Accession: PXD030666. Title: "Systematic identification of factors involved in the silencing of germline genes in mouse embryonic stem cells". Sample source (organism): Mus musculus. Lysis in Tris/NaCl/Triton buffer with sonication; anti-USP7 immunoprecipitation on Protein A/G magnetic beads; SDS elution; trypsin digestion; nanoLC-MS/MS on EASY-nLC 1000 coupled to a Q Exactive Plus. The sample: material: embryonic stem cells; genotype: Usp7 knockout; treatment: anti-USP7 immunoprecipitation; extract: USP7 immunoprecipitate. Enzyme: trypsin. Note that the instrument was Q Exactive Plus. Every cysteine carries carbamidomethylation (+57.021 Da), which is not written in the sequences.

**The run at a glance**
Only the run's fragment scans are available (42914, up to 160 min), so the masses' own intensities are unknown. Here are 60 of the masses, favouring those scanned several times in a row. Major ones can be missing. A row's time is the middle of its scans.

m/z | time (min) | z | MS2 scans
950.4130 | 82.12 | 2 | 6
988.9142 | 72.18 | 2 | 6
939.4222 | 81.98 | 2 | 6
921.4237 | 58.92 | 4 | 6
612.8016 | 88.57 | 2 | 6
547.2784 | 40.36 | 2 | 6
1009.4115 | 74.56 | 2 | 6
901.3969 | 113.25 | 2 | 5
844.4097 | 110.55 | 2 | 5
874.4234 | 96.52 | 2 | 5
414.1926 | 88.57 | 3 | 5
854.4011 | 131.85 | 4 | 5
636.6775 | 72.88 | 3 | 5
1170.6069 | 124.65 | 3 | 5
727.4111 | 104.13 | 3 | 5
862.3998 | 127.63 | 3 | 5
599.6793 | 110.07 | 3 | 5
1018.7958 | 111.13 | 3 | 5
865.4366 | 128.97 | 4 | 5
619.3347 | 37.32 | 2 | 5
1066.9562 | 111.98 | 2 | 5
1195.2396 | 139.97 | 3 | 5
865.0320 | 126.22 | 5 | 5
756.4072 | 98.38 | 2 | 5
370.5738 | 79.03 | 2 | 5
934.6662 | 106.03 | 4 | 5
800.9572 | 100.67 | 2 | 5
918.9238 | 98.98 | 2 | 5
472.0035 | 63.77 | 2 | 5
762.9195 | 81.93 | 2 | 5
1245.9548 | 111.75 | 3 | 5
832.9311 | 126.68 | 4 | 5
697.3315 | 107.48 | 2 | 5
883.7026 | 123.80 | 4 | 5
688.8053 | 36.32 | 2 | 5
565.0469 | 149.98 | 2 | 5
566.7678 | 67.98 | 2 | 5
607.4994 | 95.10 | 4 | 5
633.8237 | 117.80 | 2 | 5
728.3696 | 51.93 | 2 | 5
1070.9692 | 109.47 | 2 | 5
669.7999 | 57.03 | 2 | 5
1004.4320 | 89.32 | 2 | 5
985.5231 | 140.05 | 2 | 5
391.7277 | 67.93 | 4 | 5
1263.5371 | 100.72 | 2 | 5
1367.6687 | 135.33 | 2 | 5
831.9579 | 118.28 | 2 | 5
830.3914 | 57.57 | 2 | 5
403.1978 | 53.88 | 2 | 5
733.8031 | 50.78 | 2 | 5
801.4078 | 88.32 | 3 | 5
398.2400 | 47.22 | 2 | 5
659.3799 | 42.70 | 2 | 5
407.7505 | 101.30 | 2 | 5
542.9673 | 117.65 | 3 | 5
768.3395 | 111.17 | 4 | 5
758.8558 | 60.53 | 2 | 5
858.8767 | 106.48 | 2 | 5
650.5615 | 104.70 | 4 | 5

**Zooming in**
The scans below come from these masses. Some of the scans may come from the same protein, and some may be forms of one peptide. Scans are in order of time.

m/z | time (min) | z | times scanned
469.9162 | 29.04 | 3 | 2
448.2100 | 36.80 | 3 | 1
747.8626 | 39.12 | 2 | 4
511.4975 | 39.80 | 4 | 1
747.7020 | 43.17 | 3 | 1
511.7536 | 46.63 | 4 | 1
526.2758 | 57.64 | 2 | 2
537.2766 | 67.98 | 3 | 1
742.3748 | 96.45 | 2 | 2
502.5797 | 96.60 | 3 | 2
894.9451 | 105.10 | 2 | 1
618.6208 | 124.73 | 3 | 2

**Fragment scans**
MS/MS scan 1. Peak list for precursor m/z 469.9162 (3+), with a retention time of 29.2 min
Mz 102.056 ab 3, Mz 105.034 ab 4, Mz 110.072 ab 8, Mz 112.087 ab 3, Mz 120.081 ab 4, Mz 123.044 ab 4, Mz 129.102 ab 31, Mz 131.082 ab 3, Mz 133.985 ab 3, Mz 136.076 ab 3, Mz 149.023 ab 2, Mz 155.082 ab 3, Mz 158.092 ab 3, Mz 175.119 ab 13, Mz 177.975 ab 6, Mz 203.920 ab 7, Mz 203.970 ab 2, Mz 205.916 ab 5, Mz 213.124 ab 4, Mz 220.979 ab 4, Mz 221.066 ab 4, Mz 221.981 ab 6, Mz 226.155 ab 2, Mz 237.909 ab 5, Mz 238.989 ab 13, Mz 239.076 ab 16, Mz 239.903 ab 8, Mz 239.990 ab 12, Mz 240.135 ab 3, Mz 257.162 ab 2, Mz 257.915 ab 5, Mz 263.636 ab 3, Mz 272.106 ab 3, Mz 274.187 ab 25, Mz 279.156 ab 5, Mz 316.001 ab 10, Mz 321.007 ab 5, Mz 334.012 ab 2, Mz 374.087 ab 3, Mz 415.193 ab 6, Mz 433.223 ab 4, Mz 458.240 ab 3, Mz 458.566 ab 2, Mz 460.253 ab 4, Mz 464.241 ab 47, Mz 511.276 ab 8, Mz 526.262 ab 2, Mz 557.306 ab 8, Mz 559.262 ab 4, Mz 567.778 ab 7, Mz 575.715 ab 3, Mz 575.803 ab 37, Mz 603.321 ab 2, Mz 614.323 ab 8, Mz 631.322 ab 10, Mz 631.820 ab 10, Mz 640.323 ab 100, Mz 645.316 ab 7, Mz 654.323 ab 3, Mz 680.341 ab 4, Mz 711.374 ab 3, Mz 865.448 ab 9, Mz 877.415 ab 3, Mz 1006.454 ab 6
Labelled peaks: 175.119 -> y(1) +R; 274.187 -> y(2) +V; 460.253 -> y(4) +GE; 557.306 -> y(5) +P; 279.156 -> y(5) 2+; 614.323 -> y(6) +G; 711.374 -> y(7) +P; 865.448 -> y(9) +PG; 433.223 -> y(9) 2+; 511.276 -> y(10) 2+ +R; 575.803 -> y(11) 2+ +E; 640.323 -> y(12) 2+ +E; 567.778 -> b(11) 2+; 158.092 -> y(1)-NH3; 257.162 -> y(2)-NH3; 631.322 -> y(12)-H2O 2+; 631.820 -> y(12)-NH3 2+; 240.135 -> b(2)-H2O; 526.262 -> b(4)-NH3; 263.636 -> b(4)-NH3 2+; 680.341 -> b(6)-NH3; 559.262 -> b(11)-NH3 2+; 464.241 -> precursor-NH3 3+; 155.082 -> int PG; 415.193 -> int EER; 102.056 -> imm(E); 112.087 -> imm(R-NH3)
ID: KEERPGPGPGEVR [0.99]
Protein: F-box only protein 46 (Fbxo46, Q8BG80)

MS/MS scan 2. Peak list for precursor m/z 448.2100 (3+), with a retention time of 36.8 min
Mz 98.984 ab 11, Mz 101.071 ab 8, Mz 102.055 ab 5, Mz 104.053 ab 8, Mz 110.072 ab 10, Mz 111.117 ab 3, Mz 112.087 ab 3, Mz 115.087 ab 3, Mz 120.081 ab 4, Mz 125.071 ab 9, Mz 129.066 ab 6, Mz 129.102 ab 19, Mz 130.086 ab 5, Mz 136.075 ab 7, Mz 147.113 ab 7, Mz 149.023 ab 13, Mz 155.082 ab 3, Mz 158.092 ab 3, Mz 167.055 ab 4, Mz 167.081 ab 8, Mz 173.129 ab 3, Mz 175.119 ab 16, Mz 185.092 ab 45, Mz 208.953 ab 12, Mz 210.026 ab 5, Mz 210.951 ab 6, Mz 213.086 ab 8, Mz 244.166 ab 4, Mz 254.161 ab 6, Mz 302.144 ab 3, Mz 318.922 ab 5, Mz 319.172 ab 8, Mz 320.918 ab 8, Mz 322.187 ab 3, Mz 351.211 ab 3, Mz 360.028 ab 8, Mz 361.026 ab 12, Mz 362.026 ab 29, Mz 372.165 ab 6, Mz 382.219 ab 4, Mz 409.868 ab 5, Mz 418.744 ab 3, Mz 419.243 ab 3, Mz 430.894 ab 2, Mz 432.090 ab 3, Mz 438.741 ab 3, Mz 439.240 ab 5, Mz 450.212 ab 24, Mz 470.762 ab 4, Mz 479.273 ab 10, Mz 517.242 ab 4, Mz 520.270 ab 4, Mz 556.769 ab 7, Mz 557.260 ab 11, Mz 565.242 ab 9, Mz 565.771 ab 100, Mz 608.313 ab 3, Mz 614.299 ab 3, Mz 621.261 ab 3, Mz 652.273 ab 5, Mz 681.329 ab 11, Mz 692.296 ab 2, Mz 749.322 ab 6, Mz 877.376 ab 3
Labelled peaks: 175.119 -> y(1) +R; 319.172 -> y(3) +GS; 450.212 -> y(4) +M; 565.242 -> y(5) +D; 652.273 -> y(6) +S; 749.322 -> y(7) +P; 877.376 -> y(8) +Q; 517.242 -> y(9) 2+ +R; 565.771 -> y(10) 2+ +P; 614.299 -> y(11) 2+ +P; 409.868 -> y(11) 3+; 213.086 -> b(2) +DP; 158.092 -> y(1)-NH3; 302.144 -> y(3)-NH3; 556.769 -> y(10)-H2O 2+; 557.260 -> y(10)-NH3 2+; 185.092 -> a(2); 254.161 -> int PR; 351.211 -> int PPR; 382.219 -> int PRQ; 479.273 -> int PPRQ; 681.329 -> int PRQPSD; 101.071 -> imm(Q); 104.053 -> imm(M); 112.087 -> imm(R-NH3)
ID: DPPRQPSDMGSR [0.99]
Protein: Signal-induced proliferation-associated 1-like protein 3 (Sipa1l3, G3X9J0)

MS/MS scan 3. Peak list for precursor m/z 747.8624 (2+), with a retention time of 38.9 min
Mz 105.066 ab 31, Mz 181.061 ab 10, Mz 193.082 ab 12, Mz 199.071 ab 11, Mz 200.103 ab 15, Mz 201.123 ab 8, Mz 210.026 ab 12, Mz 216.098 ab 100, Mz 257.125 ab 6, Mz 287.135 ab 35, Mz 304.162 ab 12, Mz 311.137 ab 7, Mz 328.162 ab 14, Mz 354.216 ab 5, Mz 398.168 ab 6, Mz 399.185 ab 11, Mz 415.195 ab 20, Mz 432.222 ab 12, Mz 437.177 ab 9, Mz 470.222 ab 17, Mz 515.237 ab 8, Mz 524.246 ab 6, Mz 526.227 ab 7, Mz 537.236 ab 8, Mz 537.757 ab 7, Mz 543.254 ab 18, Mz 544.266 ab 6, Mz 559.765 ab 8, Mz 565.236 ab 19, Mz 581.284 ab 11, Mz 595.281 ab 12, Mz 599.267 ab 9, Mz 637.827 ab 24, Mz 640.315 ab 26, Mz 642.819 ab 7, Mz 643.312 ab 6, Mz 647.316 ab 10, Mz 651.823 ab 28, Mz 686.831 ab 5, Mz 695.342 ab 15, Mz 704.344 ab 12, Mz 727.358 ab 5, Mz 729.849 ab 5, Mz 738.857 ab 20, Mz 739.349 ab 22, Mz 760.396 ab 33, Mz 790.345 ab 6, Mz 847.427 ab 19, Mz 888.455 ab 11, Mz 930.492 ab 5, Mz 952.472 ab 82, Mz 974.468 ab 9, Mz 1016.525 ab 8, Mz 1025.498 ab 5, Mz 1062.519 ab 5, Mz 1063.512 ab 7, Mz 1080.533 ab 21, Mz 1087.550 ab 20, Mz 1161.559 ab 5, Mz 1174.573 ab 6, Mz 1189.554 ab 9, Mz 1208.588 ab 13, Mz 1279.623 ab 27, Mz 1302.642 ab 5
Labelled peaks: 193.082 -> y(2) +SS; 599.267 -> y(6); 727.358 -> y(7) +K; 952.472 -> y(9) +PQ; 1080.533 -> y(10) +Q; 1208.588 -> y(11) +Q; 1279.623 -> y(12) +A; 704.344 -> y(13) 2+ +Q; 216.098 -> b(2) +SQ; 287.135 -> b(3) +A; 415.195 -> b(4) +Q; 543.254 -> b(5) +Q; 640.315 -> b(6) +P; 524.246 -> b(9) 2+ +QKE(na); 559.765 -> b(10) 2+ +A; 1189.554 -> b(11) +A; 595.281 -> b(11) 2+; 1302.642 -> b(12) +L; 651.823 -> b(12) 2+; 695.342 -> b(13) 2+ +S; 1062.519 -> y(10)-H2O; 1063.512 -> y(10)-NH3; 199.071 -> b(2)-NH3; 398.168 -> b(4)-NH3; 526.227 -> b(5)-NH3; 515.237 -> b(9)-H2O 2+; 642.819 -> b(12)-H2O 2+; 643.312 -> b(12)-NH3 2+; 686.831 -> b(13)-NH3 2+; 1161.559 -> a(11); 738.857 -> precursor-H2O 2+; 739.349 -> precursor-NH3 2+; 200.103 -> int QA; 201.123 -> int LS; 257.125 -> int QQ; 328.162 -> int QAQ; 354.216 -> int PQK; 647.316 -> int PQKE(na)AA
ID: SQAQQPQKEAALSS + a sodium ion in place of a proton (+21.982 Da) (site open) [0.90]
Protein: Protein LSM12 (Lsm12, Q9D0R8)

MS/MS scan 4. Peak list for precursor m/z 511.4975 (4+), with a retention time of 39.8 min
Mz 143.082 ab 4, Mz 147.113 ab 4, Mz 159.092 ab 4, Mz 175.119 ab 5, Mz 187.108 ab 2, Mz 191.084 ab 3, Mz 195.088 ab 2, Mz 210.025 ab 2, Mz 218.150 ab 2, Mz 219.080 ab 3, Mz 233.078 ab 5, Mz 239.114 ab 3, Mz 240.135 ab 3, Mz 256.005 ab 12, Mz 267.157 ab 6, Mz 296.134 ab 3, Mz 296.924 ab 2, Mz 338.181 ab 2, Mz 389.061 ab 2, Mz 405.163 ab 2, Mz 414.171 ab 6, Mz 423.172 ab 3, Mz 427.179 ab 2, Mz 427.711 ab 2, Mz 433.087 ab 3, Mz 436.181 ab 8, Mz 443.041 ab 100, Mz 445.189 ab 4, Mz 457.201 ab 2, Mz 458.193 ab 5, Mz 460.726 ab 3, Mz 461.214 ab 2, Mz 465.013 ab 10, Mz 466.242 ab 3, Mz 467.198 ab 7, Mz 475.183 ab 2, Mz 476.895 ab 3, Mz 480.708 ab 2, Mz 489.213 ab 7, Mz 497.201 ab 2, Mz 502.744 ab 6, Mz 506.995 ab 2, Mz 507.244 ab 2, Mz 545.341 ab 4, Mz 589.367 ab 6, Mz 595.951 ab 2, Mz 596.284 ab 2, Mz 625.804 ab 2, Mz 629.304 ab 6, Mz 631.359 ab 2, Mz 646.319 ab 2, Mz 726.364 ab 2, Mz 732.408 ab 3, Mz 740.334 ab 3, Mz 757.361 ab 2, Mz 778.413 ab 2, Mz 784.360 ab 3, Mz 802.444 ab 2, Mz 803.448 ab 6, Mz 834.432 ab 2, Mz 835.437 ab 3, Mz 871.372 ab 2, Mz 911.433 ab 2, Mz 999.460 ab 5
Labelled peaks: 175.119 -> y(1) +R; 338.181 -> y(2) +Y; 466.242 -> y(3) +Q; 629.304 -> y(4) +Y; 757.361 -> y(5) +Q; 427.711 -> y(6) 2+ +P; 911.433 -> y(7) +G; 646.319 -> y(10) 2+ +KDH; 476.895 -> y(11) 3+ +H; 595.951 -> y(14) 3+ +LED; 740.334 -> y(5)-NH3; 240.135 -> b(2)-H2O; 506.995 -> precursor-H2O 4+; 507.244 -> precursor-NH3 4+; 596.284 -> y(14) 3+ iso1
ID: EKLEDHKDHGPQYQYR [0.90]
Protein: Signal-induced proliferation-associated 1-like protein 3 (Sipa1l3, G3X9J0)

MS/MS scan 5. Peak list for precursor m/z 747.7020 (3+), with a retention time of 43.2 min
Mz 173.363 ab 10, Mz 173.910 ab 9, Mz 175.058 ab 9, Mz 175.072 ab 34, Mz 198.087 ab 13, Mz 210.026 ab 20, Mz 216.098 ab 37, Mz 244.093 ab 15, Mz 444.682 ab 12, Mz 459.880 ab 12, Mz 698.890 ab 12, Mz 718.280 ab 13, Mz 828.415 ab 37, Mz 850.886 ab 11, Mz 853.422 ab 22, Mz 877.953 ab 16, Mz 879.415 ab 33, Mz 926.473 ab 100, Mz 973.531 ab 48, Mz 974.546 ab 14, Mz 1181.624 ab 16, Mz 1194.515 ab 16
Labelled peaks: 973.531 -> y(9); 1181.624 -> y(11) +AH; 828.415 -> y(15) 2+; 877.953 -> y(16) 2+ +V; 926.473 -> y(17) 2+ +P; 175.072 -> b(2) +SS; 244.093 -> b(3)-H2O; 198.087 -> int SQ-H2O; 216.098 -> int SQ
ID: SSSQPVTCNVAHPATNTKVDK [0.90]

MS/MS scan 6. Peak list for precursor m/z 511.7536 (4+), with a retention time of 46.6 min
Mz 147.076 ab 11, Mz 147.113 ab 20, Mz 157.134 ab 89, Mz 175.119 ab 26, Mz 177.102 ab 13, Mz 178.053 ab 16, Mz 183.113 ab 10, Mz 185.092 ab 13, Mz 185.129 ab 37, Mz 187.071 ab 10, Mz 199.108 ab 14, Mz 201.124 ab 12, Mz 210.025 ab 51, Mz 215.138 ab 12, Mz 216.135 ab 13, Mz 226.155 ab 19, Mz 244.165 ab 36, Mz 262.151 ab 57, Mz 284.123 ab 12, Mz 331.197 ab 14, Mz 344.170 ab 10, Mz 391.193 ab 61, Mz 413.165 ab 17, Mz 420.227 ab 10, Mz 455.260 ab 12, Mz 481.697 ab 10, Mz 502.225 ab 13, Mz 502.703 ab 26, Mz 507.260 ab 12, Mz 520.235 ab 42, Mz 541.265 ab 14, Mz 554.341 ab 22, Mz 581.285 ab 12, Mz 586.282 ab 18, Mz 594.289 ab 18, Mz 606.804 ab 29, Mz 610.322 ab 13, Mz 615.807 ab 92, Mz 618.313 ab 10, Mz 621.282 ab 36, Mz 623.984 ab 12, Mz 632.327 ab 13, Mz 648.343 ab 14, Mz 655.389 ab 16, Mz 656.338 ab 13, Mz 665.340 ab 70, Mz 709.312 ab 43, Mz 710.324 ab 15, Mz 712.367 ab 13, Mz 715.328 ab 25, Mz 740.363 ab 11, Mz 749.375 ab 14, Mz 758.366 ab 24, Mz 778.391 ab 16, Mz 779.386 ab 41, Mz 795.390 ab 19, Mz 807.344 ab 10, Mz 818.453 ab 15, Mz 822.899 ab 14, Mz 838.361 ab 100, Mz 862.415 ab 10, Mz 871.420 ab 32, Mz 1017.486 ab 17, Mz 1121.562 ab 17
Labelled peaks: 175.119 -> y(1) +R; 262.151 -> y(2) +S; 391.193 -> y(3) +E; 520.235 -> y(4) +E; 621.282 -> y(5) +T; 807.344 -> y(7) +GE; 1017.486 -> y(9) +PL; 615.807 -> y(11) 2+ +GR; 665.340 -> y(12) 2+ +V; 758.366 -> y(14) 2+ +GE; 822.899 -> y(15) 2+ +E; 581.285 -> y(16) 3+ +P; 623.984 -> y(17) 3+ +K; 586.282 -> b(6); 715.328 -> b(7) +E; 871.420 -> b(9) +VG; 712.367 -> b(14) 2+; 502.225 -> y(4)-H2O; 606.804 -> y(11)-H2O 2+; 656.338 -> y(12)-H2O 2+; 749.375 -> y(14)-H2O 2+; 862.415 -> y(16)-H2O 2+; 610.322 -> b(12)-H2O 2+; 147.076 -> a(2); 507.260 -> precursor-H2O 4+; 187.071 -> int EG; 216.135 -> int SK; 226.155 -> int KP; 284.123 -> int PEG; 413.165 -> int PEGE
ID: SSKPEGEVGRPLGETEESR [0.99]
Protein: Signal-induced proliferation-associated 1-like protein 3 (Sipa1l3, G3X9J0)

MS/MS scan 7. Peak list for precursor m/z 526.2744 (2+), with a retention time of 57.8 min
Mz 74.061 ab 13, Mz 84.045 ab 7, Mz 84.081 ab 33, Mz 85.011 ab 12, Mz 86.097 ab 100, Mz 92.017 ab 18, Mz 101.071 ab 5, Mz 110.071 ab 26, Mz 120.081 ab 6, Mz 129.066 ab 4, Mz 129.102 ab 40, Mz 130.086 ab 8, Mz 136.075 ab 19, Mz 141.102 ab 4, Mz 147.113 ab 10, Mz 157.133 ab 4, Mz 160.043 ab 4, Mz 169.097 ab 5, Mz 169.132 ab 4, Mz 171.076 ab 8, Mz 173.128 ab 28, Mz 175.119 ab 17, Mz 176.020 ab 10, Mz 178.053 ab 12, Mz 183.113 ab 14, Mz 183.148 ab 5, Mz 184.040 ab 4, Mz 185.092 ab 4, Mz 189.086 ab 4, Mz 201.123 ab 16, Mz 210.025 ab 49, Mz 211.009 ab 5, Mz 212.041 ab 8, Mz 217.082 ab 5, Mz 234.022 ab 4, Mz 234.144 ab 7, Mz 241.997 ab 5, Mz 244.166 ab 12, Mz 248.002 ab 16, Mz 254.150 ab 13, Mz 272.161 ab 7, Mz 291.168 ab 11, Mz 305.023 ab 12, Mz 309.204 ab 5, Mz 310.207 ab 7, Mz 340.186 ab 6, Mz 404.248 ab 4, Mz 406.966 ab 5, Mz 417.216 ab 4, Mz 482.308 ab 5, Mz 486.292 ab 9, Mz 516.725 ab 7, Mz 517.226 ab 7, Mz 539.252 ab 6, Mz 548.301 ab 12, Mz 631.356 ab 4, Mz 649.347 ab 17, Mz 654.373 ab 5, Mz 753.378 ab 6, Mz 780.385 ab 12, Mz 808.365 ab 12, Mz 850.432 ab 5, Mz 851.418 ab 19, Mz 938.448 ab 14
Labelled peaks: 147.113 -> y(1) +K; 234.144 -> y(2) +S; 291.168 -> y(3) +G; 404.248 -> y(4) +I; 548.301 -> y(6) +GS; 649.347 -> y(7) +T; 780.385 -> y(8) +M; 851.418 -> y(9) +A; 938.448 -> y(10) +S; 201.123 -> b(2) +LS; 272.161 -> b(3) +A; 129.102 -> y(1)-H2O; 130.086 -> y(1)-NH3; 417.216 -> y(9)-H2O 2+; 183.113 -> b(2)-H2O; 254.150 -> b(3)-H2O; 173.128 -> a(2); 244.166 -> a(3); 74.061 -> imm(T); 84.081 -> imm(K-NH3); 86.097 -> imm(L/I)
ID: LSAMTGSIGSK [0.99]
Protein: Signal-induced proliferation-associated 1-like protein 3 (Sipa1l3, G3X9J0)

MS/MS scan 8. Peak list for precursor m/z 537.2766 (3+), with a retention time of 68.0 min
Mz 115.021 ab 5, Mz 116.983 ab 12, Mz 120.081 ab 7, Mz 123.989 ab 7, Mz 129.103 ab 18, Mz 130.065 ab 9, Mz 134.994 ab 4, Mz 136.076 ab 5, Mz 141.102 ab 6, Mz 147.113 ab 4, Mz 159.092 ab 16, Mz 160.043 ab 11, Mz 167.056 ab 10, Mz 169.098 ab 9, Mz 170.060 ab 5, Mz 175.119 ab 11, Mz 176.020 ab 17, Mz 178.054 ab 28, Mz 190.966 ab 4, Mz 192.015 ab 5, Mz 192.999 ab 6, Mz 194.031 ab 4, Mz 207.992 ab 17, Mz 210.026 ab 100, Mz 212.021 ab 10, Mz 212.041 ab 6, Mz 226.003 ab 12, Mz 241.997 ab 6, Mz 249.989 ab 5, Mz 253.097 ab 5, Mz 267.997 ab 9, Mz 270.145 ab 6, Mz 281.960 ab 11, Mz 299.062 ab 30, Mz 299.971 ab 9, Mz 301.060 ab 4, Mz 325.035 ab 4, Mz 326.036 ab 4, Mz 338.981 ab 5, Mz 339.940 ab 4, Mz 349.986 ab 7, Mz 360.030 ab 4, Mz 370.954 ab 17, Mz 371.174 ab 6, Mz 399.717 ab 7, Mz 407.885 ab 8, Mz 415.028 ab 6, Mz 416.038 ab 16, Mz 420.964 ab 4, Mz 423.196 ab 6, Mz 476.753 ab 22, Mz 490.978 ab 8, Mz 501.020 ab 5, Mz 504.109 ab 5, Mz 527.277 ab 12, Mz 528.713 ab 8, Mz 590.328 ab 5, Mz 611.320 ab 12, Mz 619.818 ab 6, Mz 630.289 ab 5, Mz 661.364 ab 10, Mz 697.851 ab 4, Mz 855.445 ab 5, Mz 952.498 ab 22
Labelled peaks: 175.119 -> y(1) +R; 590.328 -> y(5); 661.364 -> y(6) +A; 399.717 -> y(7) 2+ +H; 855.445 -> y(8) +G; 952.498 -> y(9) +P; 476.753 -> y(9) 2+; 527.277 -> y(10) 2+ +T; 611.320 -> y(12) 2+ +PA; 407.885 -> y(12) 3+; 371.174 -> b(3)-H2O; 159.092 -> imm(W)
ID: WTTPATPGHAQSLSR [0.99]
Protein: Signal-induced proliferation-associated 1-like protein 3 (Sipa1l3, G3X9J0)

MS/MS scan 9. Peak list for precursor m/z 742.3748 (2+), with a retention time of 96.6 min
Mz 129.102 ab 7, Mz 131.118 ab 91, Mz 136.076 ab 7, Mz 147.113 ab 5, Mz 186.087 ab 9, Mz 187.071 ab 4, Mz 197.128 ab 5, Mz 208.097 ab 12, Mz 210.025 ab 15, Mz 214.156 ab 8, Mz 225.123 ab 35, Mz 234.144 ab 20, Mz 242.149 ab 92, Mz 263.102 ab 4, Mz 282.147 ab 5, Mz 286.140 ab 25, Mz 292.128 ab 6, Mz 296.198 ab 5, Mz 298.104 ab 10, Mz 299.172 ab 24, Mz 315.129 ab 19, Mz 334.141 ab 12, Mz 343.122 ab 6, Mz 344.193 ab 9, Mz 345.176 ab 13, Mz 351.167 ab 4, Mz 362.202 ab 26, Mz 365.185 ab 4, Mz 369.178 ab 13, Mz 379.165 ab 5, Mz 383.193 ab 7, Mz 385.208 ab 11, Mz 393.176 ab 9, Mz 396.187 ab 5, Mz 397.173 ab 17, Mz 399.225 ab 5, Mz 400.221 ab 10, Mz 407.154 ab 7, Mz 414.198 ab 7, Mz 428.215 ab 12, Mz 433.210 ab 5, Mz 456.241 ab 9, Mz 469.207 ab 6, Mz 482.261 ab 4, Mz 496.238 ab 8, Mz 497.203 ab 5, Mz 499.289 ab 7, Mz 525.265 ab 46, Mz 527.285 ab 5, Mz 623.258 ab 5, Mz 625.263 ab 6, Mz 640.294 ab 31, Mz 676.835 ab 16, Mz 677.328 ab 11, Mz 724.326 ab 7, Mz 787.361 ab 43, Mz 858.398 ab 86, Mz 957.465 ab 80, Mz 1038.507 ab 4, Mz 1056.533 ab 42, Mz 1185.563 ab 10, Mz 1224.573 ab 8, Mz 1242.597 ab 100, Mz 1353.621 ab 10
Labelled peaks: 147.113 -> y(1) +K; 234.144 -> y(2) +S; 362.202 -> y(3) +Q; 525.265 -> y(4) +Y; 640.294 -> y(5) +D; 787.361 -> y(6) +F; 858.398 -> y(7) +A; 957.465 -> y(8) +V; 1056.533 -> y(9) +V; 1242.597 -> y(11) +GE; 242.149 -> b(2) +LQ; 299.172 -> b(3) +G; 428.215 -> b(4) +E; 527.285 -> b(5) +V; 129.102 -> y(1)-H2O; 344.193 -> y(3)-H2O; 345.176 -> y(3)-NH3; 1353.621 -> y(12)-NH3; 225.123 -> b(2)-NH3; 282.147 -> b(3)-NH3; 214.156 -> a(2); 400.221 -> a(4); 499.289 -> a(5); 186.087 -> int QG; 187.071 -> int GE; 263.102 -> int FD; 286.140 -> int GEV; 292.128 -> int YQ; 315.129 -> int QGE; 334.141 -> int AFD; 385.208 -> int GEVV; 399.225 -> int EVVA; 407.154 -> int DYQ; 414.198 -> int QGEV; 433.210 -> int VAFD; 497.203 -> int AFDY; 136.076 -> imm(Y)
ID: LQGEVVAFDYQSK [0.99]
Protein: Protein LSM12 (Lsm12, Q9D0R8)

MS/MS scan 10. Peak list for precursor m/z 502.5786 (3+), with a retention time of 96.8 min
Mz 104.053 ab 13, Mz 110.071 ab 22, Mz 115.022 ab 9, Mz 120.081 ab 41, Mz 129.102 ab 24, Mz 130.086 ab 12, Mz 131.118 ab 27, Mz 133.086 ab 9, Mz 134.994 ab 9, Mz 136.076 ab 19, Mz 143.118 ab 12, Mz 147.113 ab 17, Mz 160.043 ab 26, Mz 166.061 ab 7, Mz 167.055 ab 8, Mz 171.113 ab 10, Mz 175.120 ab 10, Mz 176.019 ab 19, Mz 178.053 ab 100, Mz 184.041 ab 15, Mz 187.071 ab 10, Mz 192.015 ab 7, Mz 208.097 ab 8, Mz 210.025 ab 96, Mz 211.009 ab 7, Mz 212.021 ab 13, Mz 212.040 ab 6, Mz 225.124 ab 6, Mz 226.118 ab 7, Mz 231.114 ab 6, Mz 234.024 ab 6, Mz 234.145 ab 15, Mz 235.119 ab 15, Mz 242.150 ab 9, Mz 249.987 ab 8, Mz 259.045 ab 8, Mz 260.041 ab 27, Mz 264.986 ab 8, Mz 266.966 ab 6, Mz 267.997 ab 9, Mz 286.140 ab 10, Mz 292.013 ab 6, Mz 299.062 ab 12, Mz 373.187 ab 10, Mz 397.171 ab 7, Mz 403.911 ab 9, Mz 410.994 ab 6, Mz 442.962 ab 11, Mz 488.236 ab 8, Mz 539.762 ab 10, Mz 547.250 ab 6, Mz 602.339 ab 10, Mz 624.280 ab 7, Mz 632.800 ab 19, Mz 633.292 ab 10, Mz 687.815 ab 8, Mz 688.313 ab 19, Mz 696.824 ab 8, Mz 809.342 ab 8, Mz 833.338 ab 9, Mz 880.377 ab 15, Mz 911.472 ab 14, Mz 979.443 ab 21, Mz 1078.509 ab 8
Against scan 9, the neutral mass is about 21.98 Da heavier. Shared peaks include that scan's b(2), y(1) and y(2). Moved by the same mass: that scan's y(6) to 809.342, y(7) to 880.377, y(8) to 979.443, y(9) to 1078.509.
Labelled peaks: 147.113 -> y(1) +K; 234.145 -> y(2) +S; 809.342 -> y(6); 880.377 -> y(7) +A; 979.443 -> y(8) +V; 1078.509 -> y(9) +V; 539.762 -> y(9) 2+; 632.800 -> y(11) 2+ +GE; 696.824 -> y(12) 2+ +Q; 242.150 -> b(2) +LQ; 129.102 -> y(1)-H2O; 130.086 -> y(1)-NH3; 624.280 -> y(11)-NH3 2+; 687.815 -> y(12)-H2O 2+; 688.313 -> y(12)-NH3 2+; 225.124 -> b(2)-NH3; 286.140 -> int GEV; 120.081 -> imm(F); 136.076 -> imm(Y)
ID: LQGEVVAFDYQSK + a sodium ion in place of a proton (+21.982 Da) (site open) [0.90]
Protein: Protein LSM12 (Lsm12, Q9D0R8)

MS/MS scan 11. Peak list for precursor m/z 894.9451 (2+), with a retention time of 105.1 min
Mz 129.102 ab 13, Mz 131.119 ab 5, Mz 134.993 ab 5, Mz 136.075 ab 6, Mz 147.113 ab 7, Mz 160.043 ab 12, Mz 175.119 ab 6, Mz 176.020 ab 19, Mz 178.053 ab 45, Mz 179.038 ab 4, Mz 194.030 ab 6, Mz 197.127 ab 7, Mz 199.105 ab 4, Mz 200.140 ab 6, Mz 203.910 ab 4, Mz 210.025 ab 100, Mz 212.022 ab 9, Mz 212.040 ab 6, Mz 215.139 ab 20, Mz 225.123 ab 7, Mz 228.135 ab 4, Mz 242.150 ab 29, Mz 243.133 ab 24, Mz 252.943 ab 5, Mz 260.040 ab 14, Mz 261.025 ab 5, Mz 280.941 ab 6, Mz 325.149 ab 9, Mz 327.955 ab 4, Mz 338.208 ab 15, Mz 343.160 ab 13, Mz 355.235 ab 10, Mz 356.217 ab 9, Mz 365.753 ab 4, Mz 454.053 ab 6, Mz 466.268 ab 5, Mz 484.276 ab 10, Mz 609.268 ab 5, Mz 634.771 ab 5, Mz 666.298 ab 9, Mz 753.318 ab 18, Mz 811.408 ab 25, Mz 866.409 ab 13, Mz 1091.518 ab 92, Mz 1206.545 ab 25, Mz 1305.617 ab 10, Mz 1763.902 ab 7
Labelled peaks: 147.113 -> y(1) +K; 609.268 -> y(6); 666.298 -> y(7) +G; 753.318 -> y(8) +S; 866.409 -> y(9) +L; 1091.518 -> y(12) +PGA; 1206.545 -> y(13) +D; 1305.617 -> y(14) +V; 243.133 -> b(2) +EL; 356.217 -> b(3) +L; 484.276 -> b(4) +Q; 129.102 -> y(1)-H2O; 225.123 -> b(2)-H2O; 338.208 -> b(3)-H2O; 466.268 -> b(4)-H2O; 215.139 -> a(2); 200.140 -> int QV-CO; 228.135 -> int QV; 242.150 -> int LQ; 343.160 -> int QVD; 355.235 -> int LLQ
ID: ELLQVDPGALSGGSCGTK [0.99]
Protein: Signal-induced proliferation-associated 1-like protein 3 (Sipa1l3, G3X9J0)

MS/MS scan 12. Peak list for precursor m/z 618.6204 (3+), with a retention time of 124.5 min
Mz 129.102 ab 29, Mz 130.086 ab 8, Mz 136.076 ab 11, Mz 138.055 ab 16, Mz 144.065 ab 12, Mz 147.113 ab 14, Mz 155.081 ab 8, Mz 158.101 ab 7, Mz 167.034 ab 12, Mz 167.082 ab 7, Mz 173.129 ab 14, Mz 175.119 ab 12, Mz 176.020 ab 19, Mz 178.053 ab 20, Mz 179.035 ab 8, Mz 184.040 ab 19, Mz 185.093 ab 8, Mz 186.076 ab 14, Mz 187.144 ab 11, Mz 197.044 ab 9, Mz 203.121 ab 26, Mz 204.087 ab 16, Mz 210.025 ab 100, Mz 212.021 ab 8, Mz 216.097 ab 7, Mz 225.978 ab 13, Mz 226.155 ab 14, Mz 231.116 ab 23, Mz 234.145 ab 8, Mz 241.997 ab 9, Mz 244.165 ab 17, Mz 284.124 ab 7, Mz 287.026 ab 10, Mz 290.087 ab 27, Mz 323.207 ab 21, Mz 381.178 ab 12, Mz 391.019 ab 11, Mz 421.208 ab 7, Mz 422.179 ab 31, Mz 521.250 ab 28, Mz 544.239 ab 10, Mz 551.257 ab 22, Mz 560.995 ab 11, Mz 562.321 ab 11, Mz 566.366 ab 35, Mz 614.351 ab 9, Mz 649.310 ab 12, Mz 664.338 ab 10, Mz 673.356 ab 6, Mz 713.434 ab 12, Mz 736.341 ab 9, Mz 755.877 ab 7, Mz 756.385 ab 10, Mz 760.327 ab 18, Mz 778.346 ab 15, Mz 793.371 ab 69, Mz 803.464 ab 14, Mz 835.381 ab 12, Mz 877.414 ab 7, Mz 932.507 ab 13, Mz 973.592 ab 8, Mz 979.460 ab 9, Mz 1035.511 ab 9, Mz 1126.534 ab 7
Labelled peaks: 175.119 -> y(1) +R; 422.179 -> y(3) +SC; 521.250 -> y(4) +V; 649.310 -> y(5) +Q; 736.341 -> y(6) +S; 793.371 -> y(7) +G; 979.460 -> y(9) +SV; 1126.534 -> y(10) +F; 835.381 -> y(15) 2+; 185.093 -> b(2) +(ac)-AA; 778.346 -> y(14)-NH3 2+; 167.082 -> b(2)-H2O; 284.124 -> int PGE; 381.178 -> int PPGE; 544.239 -> int PPGEY; 136.076 -> imm(Y)
ID: (ac)-AAPPGEYFSVGSQVSCR [0.99]
Protein: Protein LSM12 (Lsm12, Q9D0R8)

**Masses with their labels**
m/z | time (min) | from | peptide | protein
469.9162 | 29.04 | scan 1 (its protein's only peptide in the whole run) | KEERPGPGPGEVR | Fbxo46 (rests on one peptide)
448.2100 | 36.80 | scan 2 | DPPRQPSDMGSR | Sipa1l3
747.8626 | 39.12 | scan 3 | SQAQQPQKEAALSS and a sodium ion in place of a proton (+21.982 Da), position not fixed by the fragments | Lsm12
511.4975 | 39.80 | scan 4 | EKLEDHKDHGPQYQYR | Sipa1l3
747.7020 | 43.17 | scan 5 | SSSQPVTCNVAHPATNTKVDK | -
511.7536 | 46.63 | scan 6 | SSKPEGEVGRPLGETEESR | Sipa1l3
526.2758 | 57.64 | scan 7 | LSAMTGSIGSK | Sipa1l3
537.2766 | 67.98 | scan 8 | WTTPATPGHAQSLSR | Sipa1l3
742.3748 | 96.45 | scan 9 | LQGEVVAFDYQSK | Lsm12
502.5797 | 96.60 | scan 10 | LQGEVVAFDYQSK with a sodium ion in place of a proton (+21.982 Da); the site is not settled | Lsm12
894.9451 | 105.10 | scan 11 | ELLQVDPGALSGGSCGTK | Sipa1l3
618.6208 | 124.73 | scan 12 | (ac)-AAPPGEYFSVGSQVSCR | Lsm12

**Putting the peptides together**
- Scans 2, 4, 6, 7, 8 and 11: 6 peptides of Signal-induced proliferation-associated 1-like protein 3 (Sipa1l3, G3X9J0). These scans cover residues 234-251, 300-318, 527-542, 1092-1106, 1226-1236 and 1391-1402 of its 1776 residues.
- Scans 3, 9, 10 and 12: 3 peptides of Protein LSM12 (Lsm12, Q9D0R8). These scans cover residues 2-18, 25-37 and 182-195 of its 195 residues.